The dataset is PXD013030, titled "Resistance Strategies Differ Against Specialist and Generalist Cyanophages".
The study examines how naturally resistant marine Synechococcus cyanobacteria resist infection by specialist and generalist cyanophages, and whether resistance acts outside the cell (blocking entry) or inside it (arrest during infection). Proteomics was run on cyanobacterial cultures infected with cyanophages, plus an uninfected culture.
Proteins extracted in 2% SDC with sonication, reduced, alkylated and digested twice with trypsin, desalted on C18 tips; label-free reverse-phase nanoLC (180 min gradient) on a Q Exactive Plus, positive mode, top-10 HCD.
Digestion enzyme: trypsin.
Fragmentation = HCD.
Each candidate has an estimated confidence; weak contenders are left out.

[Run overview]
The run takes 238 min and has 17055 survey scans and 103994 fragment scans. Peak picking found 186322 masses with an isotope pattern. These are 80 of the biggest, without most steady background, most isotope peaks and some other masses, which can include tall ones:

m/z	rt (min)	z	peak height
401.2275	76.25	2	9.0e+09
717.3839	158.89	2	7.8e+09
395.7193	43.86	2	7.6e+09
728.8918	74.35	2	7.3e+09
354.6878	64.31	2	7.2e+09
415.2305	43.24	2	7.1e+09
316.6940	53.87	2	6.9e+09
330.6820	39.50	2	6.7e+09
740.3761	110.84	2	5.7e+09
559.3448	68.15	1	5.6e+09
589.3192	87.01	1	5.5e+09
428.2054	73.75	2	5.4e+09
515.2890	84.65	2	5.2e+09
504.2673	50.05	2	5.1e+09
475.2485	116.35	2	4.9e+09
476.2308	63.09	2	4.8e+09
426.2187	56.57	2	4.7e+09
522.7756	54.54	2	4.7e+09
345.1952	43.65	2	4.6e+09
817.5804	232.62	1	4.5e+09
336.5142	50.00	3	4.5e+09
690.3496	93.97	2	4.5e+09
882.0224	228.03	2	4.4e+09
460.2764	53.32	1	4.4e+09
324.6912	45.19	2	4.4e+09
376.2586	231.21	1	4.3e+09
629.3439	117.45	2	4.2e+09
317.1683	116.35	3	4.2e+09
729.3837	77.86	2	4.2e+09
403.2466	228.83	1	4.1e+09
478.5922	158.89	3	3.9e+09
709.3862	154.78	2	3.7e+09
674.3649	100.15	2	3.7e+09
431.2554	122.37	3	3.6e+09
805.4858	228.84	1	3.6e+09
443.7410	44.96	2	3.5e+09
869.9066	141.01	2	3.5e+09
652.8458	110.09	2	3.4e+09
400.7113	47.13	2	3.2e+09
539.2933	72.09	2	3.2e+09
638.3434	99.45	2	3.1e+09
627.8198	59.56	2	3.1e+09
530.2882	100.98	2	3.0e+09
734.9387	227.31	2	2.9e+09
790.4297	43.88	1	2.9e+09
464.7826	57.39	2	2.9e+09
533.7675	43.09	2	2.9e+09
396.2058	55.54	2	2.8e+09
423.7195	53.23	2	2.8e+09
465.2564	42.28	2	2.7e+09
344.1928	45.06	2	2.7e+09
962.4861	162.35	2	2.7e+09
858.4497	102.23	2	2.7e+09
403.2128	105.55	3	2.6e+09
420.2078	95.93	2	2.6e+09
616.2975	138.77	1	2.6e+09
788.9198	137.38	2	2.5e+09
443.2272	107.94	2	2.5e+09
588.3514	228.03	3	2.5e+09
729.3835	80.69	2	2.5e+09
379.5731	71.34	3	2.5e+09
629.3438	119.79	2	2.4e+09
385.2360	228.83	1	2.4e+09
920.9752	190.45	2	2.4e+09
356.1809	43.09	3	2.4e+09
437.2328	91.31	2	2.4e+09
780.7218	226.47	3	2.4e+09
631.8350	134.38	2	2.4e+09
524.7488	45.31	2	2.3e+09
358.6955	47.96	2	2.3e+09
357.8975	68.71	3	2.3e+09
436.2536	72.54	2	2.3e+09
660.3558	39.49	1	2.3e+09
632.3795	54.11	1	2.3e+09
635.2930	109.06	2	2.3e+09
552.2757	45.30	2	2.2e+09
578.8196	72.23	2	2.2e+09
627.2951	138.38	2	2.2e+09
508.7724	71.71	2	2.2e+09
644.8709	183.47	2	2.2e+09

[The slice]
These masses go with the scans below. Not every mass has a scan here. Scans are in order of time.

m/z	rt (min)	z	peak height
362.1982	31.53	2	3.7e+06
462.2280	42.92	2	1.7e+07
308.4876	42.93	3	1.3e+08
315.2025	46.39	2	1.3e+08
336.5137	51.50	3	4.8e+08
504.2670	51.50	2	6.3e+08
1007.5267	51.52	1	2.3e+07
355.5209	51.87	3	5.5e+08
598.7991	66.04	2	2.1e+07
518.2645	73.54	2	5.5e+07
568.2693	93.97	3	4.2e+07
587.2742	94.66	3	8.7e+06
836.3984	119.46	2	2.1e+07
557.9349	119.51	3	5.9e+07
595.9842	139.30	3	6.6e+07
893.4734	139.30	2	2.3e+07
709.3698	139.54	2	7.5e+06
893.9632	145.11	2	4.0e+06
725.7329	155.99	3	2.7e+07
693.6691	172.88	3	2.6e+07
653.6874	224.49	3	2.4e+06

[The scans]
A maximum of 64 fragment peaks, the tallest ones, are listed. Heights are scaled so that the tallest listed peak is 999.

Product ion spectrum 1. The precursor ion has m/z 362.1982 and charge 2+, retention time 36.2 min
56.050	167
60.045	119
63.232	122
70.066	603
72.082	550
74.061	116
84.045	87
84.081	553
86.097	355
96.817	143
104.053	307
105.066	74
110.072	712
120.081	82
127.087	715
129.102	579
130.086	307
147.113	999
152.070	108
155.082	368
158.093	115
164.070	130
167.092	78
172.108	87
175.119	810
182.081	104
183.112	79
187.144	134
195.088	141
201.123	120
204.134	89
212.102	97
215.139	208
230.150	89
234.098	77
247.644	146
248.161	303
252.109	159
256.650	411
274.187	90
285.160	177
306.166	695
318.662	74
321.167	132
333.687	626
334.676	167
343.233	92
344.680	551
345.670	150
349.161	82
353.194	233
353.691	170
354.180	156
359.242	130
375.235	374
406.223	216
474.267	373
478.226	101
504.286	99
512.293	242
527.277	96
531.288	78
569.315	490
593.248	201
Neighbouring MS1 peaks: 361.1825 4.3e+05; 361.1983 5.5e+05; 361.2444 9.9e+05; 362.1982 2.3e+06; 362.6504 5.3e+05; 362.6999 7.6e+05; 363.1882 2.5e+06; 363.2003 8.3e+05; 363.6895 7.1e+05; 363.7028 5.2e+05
Proposed peptide: GPGHTVR 99%
Fragment annotation: y1 at 175.119 | a2 at 127.087 | H immonium at 110.072 | y6 2+ at 333.687 | P immonium at 70.066 | V immonium at 72.082 | y5 at 569.315 | y4 2+ at 256.650 | y3 at 375.235 | b2 at 155.082 | y4 at 512.293 | parent-H2O 2+ at 353.194 | y5 2+ at 285.160 | y4-H2O 2+ at 247.644 | int(GH) at 195.088 | a4 at 321.167 | int(TV) at 201.123 | T immonium at 74.061 | y1-NH3 at 158.093 | b3 at 212.102 | y2 at 274.187 | b4 at 349.161 | int(TV-H2O) at 183.112 | int(GH-CO) at 167.092

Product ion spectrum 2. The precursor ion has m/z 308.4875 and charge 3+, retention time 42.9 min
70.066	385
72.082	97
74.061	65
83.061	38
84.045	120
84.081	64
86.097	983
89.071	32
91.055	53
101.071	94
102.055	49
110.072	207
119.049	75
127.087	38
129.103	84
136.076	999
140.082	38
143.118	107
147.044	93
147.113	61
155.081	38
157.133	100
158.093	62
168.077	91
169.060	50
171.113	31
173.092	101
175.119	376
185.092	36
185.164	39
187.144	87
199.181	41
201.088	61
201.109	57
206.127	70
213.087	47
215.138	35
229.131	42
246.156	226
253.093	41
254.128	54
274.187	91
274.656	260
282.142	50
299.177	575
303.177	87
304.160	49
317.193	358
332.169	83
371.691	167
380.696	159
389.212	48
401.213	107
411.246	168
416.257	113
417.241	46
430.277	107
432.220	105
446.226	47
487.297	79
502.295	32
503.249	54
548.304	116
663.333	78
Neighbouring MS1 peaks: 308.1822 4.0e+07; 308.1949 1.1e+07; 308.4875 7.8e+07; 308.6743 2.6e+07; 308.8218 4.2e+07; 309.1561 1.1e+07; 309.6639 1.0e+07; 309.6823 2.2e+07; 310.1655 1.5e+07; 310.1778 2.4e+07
Proposed peptide: YPDHHVR 99%
Fragment annotation: Y immonium at 136.076 | P immonium at 70.066 | y1 at 175.119 | y4 2+ at 274.656 | H immonium at 110.072 | y3 at 411.246 | y6-H2O 2+ at 371.691 | y6 2+ at 380.696 | y4 at 548.304 | V immonium at 72.082 | y2 at 274.187 | y5 2+ at 332.169 | y5 at 663.333 | y3 2+ at 206.127 | y1-NH3 at 158.093

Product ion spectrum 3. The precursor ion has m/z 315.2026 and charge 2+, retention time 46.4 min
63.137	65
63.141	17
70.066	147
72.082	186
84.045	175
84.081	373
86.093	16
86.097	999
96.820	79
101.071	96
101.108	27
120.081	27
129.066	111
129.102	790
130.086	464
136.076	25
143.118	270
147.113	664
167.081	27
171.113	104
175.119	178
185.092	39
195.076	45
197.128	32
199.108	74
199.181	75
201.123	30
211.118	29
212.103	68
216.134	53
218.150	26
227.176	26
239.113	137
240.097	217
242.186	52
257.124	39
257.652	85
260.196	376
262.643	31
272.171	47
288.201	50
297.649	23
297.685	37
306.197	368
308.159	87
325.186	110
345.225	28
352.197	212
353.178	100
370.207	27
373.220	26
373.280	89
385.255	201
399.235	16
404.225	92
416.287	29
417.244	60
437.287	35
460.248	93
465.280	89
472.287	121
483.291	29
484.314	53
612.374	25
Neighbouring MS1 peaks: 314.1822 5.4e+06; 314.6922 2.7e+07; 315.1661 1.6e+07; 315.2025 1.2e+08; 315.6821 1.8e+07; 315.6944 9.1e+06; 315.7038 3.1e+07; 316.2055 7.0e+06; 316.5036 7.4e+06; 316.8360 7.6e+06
Proposed peptide: GAGAILK 80%
Fragment annotation: L/I immonium at 86.097 | y1-H2O at 129.102 | y1 at 147.113 | y1-NH3 at 130.086 | y2 at 260.196 | K-NH3 immonium at 84.081 | parent-H2O 2+ at 306.197 | b5-H2O at 352.197 | b4-H2O at 239.113 | b2 at 129.066 | a2 at 101.071 | y3 at 373.280 | b6-H2O at 465.280 | int(IL-CO) at 199.181 | y5-NH3 at 484.314 | y2-H2O at 242.186 | b4 at 257.124 | b6 at 483.291 | b5 at 370.207 | K immonium at 101.108 | int(IL) at 227.176

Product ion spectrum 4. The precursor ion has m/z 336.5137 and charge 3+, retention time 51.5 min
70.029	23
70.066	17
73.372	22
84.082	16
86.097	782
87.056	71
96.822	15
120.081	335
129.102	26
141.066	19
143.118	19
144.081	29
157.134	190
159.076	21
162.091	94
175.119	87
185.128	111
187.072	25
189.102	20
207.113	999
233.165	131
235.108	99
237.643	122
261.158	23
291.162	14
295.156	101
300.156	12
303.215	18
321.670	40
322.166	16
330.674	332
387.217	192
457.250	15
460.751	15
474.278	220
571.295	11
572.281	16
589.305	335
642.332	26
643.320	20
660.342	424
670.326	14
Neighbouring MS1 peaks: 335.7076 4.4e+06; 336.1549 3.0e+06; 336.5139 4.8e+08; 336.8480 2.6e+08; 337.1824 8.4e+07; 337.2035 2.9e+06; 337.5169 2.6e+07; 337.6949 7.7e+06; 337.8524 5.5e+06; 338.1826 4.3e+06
Proposed peptide: SFIADGNKR 99%
Fragment annotation: a2 at 207.113 | L/I immonium at 86.097 | y6 at 660.342 | F immonium at 120.081 | y5 at 589.305 | y6 2+ at 330.674 | y4 at 474.278 | y7 2+ at 387.217 | int(IA-CO) at 157.134 | int(FI-CO) at 233.165 | y4 2+ at 237.643 | int(IA) at 185.128 | y5 2+ at 295.156 | b2 at 235.108 | y1 at 175.119 | N immonium at 87.056 | y6-H2O 2+ at 321.670 | y6-H2O at 642.332 | int(AD) at 187.072 | int(FI) at 261.158 | int(AD-CO) at 159.076 | y6-NH3 at 643.320 | y2 at 303.215 | y5-NH3 at 572.281 | K-NH3 immonium at 84.082 | y8 2+ at 460.751 | y4-NH3 at 457.250 | int(IAD) at 300.156 | y5-H2O at 571.295

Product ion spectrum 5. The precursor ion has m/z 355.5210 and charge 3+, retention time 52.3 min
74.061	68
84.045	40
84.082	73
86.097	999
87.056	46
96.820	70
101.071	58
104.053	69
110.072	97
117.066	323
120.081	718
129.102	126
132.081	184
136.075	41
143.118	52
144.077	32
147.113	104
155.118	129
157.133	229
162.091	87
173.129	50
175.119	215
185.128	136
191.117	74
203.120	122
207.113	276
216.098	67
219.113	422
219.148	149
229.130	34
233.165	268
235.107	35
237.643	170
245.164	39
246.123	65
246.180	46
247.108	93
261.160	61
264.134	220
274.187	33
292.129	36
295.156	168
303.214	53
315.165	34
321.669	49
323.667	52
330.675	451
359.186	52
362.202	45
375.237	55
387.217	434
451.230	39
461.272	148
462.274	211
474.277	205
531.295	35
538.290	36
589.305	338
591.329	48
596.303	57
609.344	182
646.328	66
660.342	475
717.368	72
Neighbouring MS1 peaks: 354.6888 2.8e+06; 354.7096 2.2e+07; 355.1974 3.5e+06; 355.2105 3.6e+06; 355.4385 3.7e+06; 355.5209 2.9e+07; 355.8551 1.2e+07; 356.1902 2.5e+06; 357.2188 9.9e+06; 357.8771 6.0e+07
Against scan 4, the neutral mass is about 57.02 Da heavier. Recurring here: that scan's y2, y4, y4 2+, y5, y5 2+, y6, y6 2+ and y7 2+. Moved by the same mass: scan 4's b2 to 292.129.
Proposed peptide: (+57.02)-SFIADGNKR 75%
Fragment annotation: L/I immonium at 86.097 | F immonium at 120.081 | y6 at 660.342 | y6 2+ at 330.675 | y7 2+ at 387.217 | y5 at 589.305 | a1 at 117.066 | int(FI-CO) at 233.165 | int(IA-CO) at 157.133 | a2 at 264.134 | y1 at 175.119 | y4 at 474.277 | y4 2+ at 237.643 | y5 2+ at 295.156 | int(IA) at 185.128 | K-NH3 immonium at 84.082 | int(FI) at 261.160 | y2 at 303.214 | y6-H2O 2+ at 321.669 | N immonium at 87.056 | b2 at 292.129 | y4-NH3 2+ at 229.130

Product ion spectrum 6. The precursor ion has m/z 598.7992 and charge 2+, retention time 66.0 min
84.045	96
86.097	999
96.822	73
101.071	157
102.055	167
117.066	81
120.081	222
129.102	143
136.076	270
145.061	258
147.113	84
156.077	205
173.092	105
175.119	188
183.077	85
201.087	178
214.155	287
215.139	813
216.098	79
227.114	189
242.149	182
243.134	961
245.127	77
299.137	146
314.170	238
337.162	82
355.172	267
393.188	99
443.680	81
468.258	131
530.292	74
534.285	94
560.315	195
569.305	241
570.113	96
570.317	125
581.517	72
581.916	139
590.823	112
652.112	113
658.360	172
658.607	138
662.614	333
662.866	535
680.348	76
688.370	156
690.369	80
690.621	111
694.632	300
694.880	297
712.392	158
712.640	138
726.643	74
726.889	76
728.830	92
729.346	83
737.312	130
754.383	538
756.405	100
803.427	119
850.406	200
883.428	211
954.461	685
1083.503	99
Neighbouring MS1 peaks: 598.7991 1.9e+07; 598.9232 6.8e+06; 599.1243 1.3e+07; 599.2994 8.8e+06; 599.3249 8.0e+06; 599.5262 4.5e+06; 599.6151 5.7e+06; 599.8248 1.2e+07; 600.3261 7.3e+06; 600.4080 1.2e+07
Proposed peptide: IEAEGQTIQAH 99%
Fragment annotation: L/I immonium at 86.097 | b2 at 243.134 | a2 at 215.139 | y9 at 954.461 | y7 at 754.383 | int(IQ-CO) at 214.155 | y3 at 355.172 | y5 at 569.305 | b3 at 314.170 | y8 at 883.428 | y1 at 156.077 | y2 at 227.114 | int(IQ) at 242.149 | int(EA) at 201.087 | E immonium at 102.055 | Q immonium at 101.071 | y4 at 468.258 | int(EA-CO) at 173.092 | y10 at 1083.503 | E-H2O immonium at 84.045 | int(EA-H2O) at 183.077 | b7 at 729.346 | y3-H2O at 337.162

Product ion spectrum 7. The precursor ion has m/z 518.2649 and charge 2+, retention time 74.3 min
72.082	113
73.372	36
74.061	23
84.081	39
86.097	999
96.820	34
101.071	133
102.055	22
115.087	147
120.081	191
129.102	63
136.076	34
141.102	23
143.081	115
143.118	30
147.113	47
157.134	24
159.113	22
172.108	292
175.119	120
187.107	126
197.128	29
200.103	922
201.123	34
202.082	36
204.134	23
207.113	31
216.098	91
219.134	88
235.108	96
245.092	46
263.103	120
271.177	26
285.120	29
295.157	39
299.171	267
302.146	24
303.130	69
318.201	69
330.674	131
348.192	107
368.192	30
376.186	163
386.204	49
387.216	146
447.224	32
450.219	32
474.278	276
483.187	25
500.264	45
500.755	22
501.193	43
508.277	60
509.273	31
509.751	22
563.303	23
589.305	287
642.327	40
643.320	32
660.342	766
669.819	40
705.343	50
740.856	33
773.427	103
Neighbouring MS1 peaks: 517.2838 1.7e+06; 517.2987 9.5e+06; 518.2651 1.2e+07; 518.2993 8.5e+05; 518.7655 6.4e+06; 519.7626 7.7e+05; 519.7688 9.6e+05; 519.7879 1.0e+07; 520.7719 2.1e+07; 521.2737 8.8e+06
Against scan 4, this peptide measures about 28.00 Da heavier. The peaks in common include scan 4's y1, y4, y5, y5 2+, y6, y6 2+ and y7 2+. Moved by the same mass: that scan's b2 to 263.103.
Proposed peptide: S(+27.99)FIADGNKR 60%; else (+27.99)-SFIADGNKR 30%
The site of the modification is ambiguous.
Fragment annotation (first sequence): L/I immonium at 86.097 | y6 at 660.342 | y5 at 589.305 | y4 at 474.278 | F immonium at 120.081 | b3 at 376.186 | y7 2+ at 387.216 | y6 2+ at 330.674 | b2 at 263.103 | y1 at 175.119 | a3 at 348.192 | y7 at 773.427 | a2 at 235.108 | b2-H2O at 245.092 | y6-H2O at 642.327 | K-NH3 immonium at 84.081 | y5 2+ at 295.157 | b4 at 447.224 | y6-NH3 at 643.320 | parent-NH3 2+ at 509.751

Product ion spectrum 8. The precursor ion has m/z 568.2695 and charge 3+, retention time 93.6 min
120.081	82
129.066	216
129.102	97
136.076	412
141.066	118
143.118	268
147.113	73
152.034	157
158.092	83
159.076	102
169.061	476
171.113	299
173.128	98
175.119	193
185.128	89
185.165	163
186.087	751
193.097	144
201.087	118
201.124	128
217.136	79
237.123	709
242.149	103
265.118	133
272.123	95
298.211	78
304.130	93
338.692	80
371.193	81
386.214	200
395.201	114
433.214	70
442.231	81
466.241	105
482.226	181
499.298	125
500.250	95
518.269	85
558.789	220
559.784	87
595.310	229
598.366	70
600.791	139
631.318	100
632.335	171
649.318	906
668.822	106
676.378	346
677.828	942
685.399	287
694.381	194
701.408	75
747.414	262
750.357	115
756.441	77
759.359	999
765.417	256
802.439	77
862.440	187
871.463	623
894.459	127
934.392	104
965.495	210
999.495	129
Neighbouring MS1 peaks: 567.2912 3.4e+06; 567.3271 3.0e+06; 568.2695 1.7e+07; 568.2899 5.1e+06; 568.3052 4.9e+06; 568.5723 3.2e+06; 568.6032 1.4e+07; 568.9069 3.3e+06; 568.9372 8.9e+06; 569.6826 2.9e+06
Proposed peptide: GQYGPGGSHDAPLAGYR 99%
Fragment annotation: y15 2+ at 759.359 | y14 2+ at 677.828 | y13 2+ at 649.318 | b2 at 186.087 | b2-NH3 at 169.061 | Y immonium at 136.076 | y6 at 676.378 | y7 at 747.414 | int(AG) at 129.066 | y1 at 175.119 | y8 at 862.440 | y12 2+ at 600.791 | y9 at 999.495 | y15-H2O 2+ at 750.357 | y3 at 395.201 | y14-H2O 2+ at 668.822 | y4 at 466.241 | int(LAG) at 242.149 | y9 2+ at 500.250 | int(LA) at 185.128 | a2 at 158.092 | y6 2+ at 338.692

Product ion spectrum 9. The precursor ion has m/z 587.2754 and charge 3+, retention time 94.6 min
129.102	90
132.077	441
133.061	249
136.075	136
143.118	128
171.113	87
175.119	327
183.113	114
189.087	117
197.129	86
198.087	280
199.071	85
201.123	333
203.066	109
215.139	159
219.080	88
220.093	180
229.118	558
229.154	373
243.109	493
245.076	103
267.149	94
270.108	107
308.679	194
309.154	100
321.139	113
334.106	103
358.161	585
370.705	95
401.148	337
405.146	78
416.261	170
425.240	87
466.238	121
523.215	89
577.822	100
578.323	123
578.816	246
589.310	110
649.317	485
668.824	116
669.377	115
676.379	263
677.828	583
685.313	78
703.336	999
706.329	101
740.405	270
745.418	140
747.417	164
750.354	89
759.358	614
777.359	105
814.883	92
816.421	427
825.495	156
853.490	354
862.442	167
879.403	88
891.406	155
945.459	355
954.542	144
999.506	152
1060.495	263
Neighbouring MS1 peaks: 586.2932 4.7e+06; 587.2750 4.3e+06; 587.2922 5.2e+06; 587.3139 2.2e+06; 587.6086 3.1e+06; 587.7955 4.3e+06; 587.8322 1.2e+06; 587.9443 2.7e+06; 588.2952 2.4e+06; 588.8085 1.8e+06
Proposed peptide: not identified

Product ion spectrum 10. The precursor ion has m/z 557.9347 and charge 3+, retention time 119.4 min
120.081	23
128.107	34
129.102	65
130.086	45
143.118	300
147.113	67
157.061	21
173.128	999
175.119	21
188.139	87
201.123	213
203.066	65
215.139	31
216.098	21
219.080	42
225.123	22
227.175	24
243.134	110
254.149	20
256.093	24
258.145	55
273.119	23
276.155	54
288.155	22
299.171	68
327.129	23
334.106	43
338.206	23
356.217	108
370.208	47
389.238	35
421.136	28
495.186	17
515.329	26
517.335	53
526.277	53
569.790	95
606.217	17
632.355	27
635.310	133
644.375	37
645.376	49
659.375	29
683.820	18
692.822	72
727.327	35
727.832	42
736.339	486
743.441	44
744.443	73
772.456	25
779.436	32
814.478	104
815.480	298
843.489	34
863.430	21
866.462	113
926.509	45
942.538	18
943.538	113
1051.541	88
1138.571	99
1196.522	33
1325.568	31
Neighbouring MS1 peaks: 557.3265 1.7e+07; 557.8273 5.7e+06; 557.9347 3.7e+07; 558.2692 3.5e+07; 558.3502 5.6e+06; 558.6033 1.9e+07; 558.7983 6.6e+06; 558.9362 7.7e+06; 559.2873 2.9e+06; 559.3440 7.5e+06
Proposed peptide: SLSDMSGQSFDKIEK 99%
Fragment annotation: a2 at 173.128 | y13 2+ at 736.339 | b2 at 201.123 | y11 2+ at 635.310 | y7 at 866.462 | int(IE) at 243.134 | y10 at 1138.571 | y10 2+ at 569.790 | y9 at 1051.541 | y12 2+ at 692.822 | y1 at 147.113 | int(SD) at 203.066 | y1-H2O at 129.102 | y2-H2O at 258.145 | y2 at 276.155 | y9 2+ at 526.277 | y4 at 517.335 | y1-NH3 at 130.086 | int(SDM) at 334.106 | y13-NH3 2+ at 727.832 | int(MS) at 219.080 | y3 at 389.238 | y6 at 779.436 | int(IE-CO) at 215.139 | int(SDMS) at 421.136 | y5 at 632.355 | int(SGQ) at 273.119 | F immonium at 120.081 | int(IE-H2O) at 225.123 | b3 at 288.155 | int(QS) at 216.098 | y12-H2O 2+ at 683.820

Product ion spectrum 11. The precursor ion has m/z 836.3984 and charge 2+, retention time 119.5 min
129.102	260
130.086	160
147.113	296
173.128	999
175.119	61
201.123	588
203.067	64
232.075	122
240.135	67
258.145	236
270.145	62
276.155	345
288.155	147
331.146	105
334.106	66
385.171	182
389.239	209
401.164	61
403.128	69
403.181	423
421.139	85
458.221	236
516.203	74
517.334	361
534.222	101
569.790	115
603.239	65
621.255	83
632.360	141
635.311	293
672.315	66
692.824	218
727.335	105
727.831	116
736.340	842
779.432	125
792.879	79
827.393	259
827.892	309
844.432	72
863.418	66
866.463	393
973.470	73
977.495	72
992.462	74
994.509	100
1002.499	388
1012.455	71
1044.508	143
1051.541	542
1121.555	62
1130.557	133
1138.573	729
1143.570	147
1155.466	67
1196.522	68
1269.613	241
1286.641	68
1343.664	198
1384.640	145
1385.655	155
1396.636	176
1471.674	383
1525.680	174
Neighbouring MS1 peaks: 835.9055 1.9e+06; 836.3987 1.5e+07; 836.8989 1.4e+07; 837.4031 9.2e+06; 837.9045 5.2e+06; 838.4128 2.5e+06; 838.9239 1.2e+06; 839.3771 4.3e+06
The same neutral mass as scan 10, in a different charge state and at about the same time. Recurring here: that scan's y6, y7, y9, y10, y10 2+, y11 2+, y12 2+ and y13 2+.
Proposed peptide: SLSDMSGQSFDKIEK 99%
Fragment annotation: a2 at 173.128 | y13 2+ at 736.340 | y10 at 1138.573 | b2 at 201.123 | y9 at 1051.541 | b4 at 403.181 | y7 at 866.463 | y13 at 1471.674 | y4 at 517.334 | y2 at 276.155 | parent-NH3 2+ at 827.892 | y1 at 147.113 | y11 2+ at 635.311 | y1-H2O at 129.102 | parent-H2O 2+ at 827.393 | y11 at 1269.613 | y2-H2O at 258.145 | y12 2+ at 692.824 | y3 at 389.239 | b4-H2O at 385.171 | b13 at 1396.636 | b14 at 1525.680 | y1-NH3 at 130.086 | y12 isotope at 1385.655 | b3 at 288.155 | y12 at 1384.640 | y5 at 632.360 | y6 at 779.432 | y13-NH3 2+ at 727.831 | y10 2+ at 569.790 | y13-H2O 2+ at 727.335 | b5 at 534.222 | int(SDMS) at 421.139 | b6 at 621.255 | y14 2+ at 792.879 | y8-NH3 at 977.495 | b11 at 1155.466 | int(SDM) at 334.106 | b6-H2O at 603.239 | int(SD) at 203.067 | y10-NH3 at 1121.555 | b3-H2O at 270.145

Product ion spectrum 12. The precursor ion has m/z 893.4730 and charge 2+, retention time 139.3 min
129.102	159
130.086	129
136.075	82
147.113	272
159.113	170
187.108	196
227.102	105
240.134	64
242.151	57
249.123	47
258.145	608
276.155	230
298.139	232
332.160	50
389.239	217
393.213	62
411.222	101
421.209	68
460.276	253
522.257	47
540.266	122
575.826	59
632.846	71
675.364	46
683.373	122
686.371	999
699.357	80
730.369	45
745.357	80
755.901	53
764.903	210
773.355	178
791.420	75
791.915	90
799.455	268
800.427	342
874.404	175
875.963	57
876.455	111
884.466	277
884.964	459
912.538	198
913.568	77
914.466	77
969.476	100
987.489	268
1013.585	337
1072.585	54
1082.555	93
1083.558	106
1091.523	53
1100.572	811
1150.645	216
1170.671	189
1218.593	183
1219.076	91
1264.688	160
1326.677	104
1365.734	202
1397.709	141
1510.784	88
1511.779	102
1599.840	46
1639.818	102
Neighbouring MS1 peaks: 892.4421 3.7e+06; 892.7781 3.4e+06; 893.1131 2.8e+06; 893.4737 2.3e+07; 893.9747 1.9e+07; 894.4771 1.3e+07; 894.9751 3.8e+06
Proposed peptide: SVAYTNHTLLPEALEK 99%
Fragment annotation: y6 at 686.371 | b10 at 1100.572 | b3 at 258.145 | parent-NH3 2+ at 884.964 | y14 2+ at 800.427 | y9 at 1013.585 | parent-H2O 2+ at 884.466 | y1 at 147.113 | y7 at 799.455 | b9 at 987.489 | y4 at 460.276 | int(PEA) at 298.139 | y2 at 276.155 | y3 at 389.239 | y10 at 1150.645 | y13 2+ at 764.903 | y12 at 1365.734 | y8 at 912.538 | b2 at 187.108 | b7 at 773.355 | b8 at 874.404 | a2 at 159.113 | y11 at 1264.688 | y1-H2O at 129.102 | b13 at 1397.709 | y1-NH3 at 130.086 | y12 2+ at 683.373 | int(PEALE) at 540.266 | b10-H2O isotope at 1083.558 | int(PE) at 227.102 | b12 at 1326.677 | b15 at 1639.818 | y13-NH3 at 1511.779 | int(LPEA) at 411.222 | b9-H2O at 969.476 | b10-H2O at 1082.555 | y14-NH3 2+ at 791.915 | b14 at 1510.784 | Y immonium at 136.075 | b13 2+ at 699.357 | a7 at 745.357 | y14-H2O 2+ at 791.420 | y11 2+ at 632.846 | b4 at 421.209 | b3-H2O at 240.134 | a4 at 393.213 | y10 2+ at 575.826 | b14 2+ at 755.901 | b5 at 522.257 | y14 at 1599.840

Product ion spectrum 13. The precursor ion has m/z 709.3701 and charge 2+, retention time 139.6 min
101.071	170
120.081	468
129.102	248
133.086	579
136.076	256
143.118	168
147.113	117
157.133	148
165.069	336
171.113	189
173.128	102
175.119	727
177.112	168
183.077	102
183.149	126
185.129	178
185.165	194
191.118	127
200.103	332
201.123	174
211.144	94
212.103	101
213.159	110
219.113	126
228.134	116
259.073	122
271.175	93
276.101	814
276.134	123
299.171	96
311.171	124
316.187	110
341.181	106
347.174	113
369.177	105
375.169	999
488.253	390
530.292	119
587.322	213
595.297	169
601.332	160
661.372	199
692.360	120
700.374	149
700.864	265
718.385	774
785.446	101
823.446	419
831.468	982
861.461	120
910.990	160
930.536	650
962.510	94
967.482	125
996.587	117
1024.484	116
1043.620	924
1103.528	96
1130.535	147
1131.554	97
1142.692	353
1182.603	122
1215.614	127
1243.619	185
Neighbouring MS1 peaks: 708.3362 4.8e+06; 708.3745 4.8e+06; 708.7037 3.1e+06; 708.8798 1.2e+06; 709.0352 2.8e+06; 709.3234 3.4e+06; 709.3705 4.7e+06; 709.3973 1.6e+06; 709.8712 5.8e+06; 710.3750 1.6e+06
Proposed peptide: FAGYRPQFYIR 99%
Fragment annotation: y1 at 175.119 | F immonium at 120.081 | y6 at 823.446 | parent-NH3 2+ at 700.864 | Y immonium at 136.076 | b10 at 1243.619 | Q immonium at 101.071 | b5 at 595.297 | parent-H2O 2+ at 700.374 | b9 at 1130.535 | a2 at 191.118 | b2 at 219.113 | b8 at 967.482 | b3 at 276.134 | y9-NH3 at 1182.603 | b6 at 692.360 | y7-NH3 at 962.510 | y2-NH3 at 271.175

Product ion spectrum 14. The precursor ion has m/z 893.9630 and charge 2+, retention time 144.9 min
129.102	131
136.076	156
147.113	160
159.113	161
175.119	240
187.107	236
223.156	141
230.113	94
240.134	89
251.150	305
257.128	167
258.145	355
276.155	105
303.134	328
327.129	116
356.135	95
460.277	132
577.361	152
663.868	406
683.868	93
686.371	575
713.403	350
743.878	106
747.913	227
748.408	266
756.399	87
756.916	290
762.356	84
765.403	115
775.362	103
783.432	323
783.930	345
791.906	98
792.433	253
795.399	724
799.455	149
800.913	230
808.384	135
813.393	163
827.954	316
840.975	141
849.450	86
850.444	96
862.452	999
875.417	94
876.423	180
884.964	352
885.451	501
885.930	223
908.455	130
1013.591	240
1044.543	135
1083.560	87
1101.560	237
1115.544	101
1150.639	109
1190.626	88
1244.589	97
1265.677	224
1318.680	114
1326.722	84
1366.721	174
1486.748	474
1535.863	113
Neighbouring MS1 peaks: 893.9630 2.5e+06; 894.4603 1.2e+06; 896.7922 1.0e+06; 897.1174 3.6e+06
Compared with scan 12, this peptide measures about 0.98 Da heavier. The peaks in common include that scan's b3, y1, y2, y4, y6, y7, y9 and y10. Shifted by that mass, divided by the ion's charge: scan 12's b10 to 1101.560, b14 2+ to 756.399, y11 to 1265.677, y12 to 1366.721, y12 2+ to 683.868.
Proposed peptide: SVAYTN(+0.98)HTLLPEALEK 99%
Fragment annotation: y6 at 686.371 | parent-NH3 2+ at 885.451 | b3 at 258.145 | parent-H2O 2+ at 884.964 | y9 at 1013.591 | b10 at 1101.560 | b2 at 187.107 | y14 2+ at 800.913 | y11 at 1265.677 | y12 at 1366.721 | a2 at 159.113 | y1 at 147.113 | Y immonium at 136.076 | y7 at 799.455 | y4 at 460.277 | y1-H2O at 129.102 | y13 2+ at 765.403 | y10 at 1150.639 | y2 at 276.155 | y14-H2O 2+ at 791.906 | y15 2+ at 850.444 | y12 2+ at 683.868 | b3-H2O at 240.134 | b14 2+ at 756.399 | b10-H2O at 1083.560

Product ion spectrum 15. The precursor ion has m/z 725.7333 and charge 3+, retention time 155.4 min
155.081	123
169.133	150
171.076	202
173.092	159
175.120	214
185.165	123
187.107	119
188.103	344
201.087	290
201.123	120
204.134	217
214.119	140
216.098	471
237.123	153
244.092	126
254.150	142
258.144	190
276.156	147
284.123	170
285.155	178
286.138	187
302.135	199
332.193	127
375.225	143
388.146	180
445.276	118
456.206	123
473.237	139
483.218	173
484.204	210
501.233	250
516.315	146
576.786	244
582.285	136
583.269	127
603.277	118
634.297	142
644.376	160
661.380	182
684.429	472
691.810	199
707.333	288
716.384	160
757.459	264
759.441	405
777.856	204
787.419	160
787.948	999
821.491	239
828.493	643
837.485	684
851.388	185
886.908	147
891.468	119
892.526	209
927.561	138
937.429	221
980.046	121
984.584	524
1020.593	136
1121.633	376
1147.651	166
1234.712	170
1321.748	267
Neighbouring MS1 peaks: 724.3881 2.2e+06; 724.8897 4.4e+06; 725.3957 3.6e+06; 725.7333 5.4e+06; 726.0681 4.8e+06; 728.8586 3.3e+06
Proposed peptide: NTN(+0.98)GIVGPVSLTQAHPVLVEK at M+1 90%
Fragment annotation: y15 2+ at 787.948 | y16 2+ at 837.485 | y6 at 684.429 | b2 at 216.098 | y14 2+ at 759.441 | y10 at 1121.633 | a2 at 188.103 | y12 at 1321.748 | b5 at 501.233 | y7 at 821.491 | b5-NH3 at 484.204 | y8 at 892.526 | y2-H2O at 258.144 | int(N(+0.98)GI) at 286.138 | y12 2+ at 661.380 | b4 at 388.146 | b5-H2O at 483.218 | y11 at 1234.712 | y2 at 276.156 | y3 at 375.225 | int(VGP) at 254.150 | a5 at 473.237 | y9 at 1020.593 | b6-H2O at 582.285 | b6-NH3 at 583.269 | int(GP) at 155.081 | y19 2+ at 980.046 | int(SL) at 201.123 | int(VS) at 187.107

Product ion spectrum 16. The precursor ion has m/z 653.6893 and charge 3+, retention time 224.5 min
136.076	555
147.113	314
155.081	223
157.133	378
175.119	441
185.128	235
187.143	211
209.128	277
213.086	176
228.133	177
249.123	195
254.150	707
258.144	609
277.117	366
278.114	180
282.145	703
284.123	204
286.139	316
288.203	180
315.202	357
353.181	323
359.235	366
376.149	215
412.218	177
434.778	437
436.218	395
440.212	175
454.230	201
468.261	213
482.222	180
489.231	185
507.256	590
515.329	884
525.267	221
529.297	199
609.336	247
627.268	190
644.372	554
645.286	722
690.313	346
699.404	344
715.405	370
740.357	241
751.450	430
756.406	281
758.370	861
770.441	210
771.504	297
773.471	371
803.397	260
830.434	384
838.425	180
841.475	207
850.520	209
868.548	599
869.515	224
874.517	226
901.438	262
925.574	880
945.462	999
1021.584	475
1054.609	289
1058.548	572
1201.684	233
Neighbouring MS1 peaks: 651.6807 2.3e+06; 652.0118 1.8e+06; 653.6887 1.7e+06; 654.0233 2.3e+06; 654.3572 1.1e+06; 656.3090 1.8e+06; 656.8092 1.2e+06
Proposed peptide: PTAPDYIFEGPGELLLVK 90%
Fragment annotation: y9 at 925.574 | b7 at 758.370 | b6 at 645.286 | y8 at 868.548 | Y immonium at 136.076 | y8 2+ at 434.778 | y1 at 147.113 | y7 at 771.504 | y10 at 1054.609 | b7-H2O at 740.357 | y11 at 1201.684 | int(PDY) at 376.149 | int(APD) at 284.123 | a5 at 454.230 | b6-H2O at 627.268 | int(PDYI) at 489.231 | b5 at 482.222

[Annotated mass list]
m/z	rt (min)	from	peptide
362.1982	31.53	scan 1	GPGHTVR
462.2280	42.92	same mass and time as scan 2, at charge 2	YPDHHVR
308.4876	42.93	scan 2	YPDHHVR
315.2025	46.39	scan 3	GAGAILK (uncertain)
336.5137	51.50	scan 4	SFIADGNKR
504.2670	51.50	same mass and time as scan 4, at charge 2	SFIADGNKR
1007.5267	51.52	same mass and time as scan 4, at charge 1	SFIADGNKR
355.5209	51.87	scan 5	(+57.02)-SFIADGNKR (uncertain)
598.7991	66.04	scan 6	IEAEGQTIQAH
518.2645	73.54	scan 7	S(+27.99)FIADGNKR (site uncertain)
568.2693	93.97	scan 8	GQYGPGGSHDAPLAGYR
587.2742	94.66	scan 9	no label
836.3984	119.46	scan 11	SLSDMSGQSFDKIEK
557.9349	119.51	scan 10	SLSDMSGQSFDKIEK
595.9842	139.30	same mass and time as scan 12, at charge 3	SVAYTNHTLLPEALEK
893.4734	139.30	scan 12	SVAYTNHTLLPEALEK
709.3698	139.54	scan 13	FAGYRPQFYIR
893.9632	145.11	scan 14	SVAYTN(+0.98)HTLLPEALEK
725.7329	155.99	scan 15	NTN(+0.98)GIVGPVSLTQAHPVLVEK at M+1
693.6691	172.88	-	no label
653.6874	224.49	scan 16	PTAPDYIFEGPGELLLVK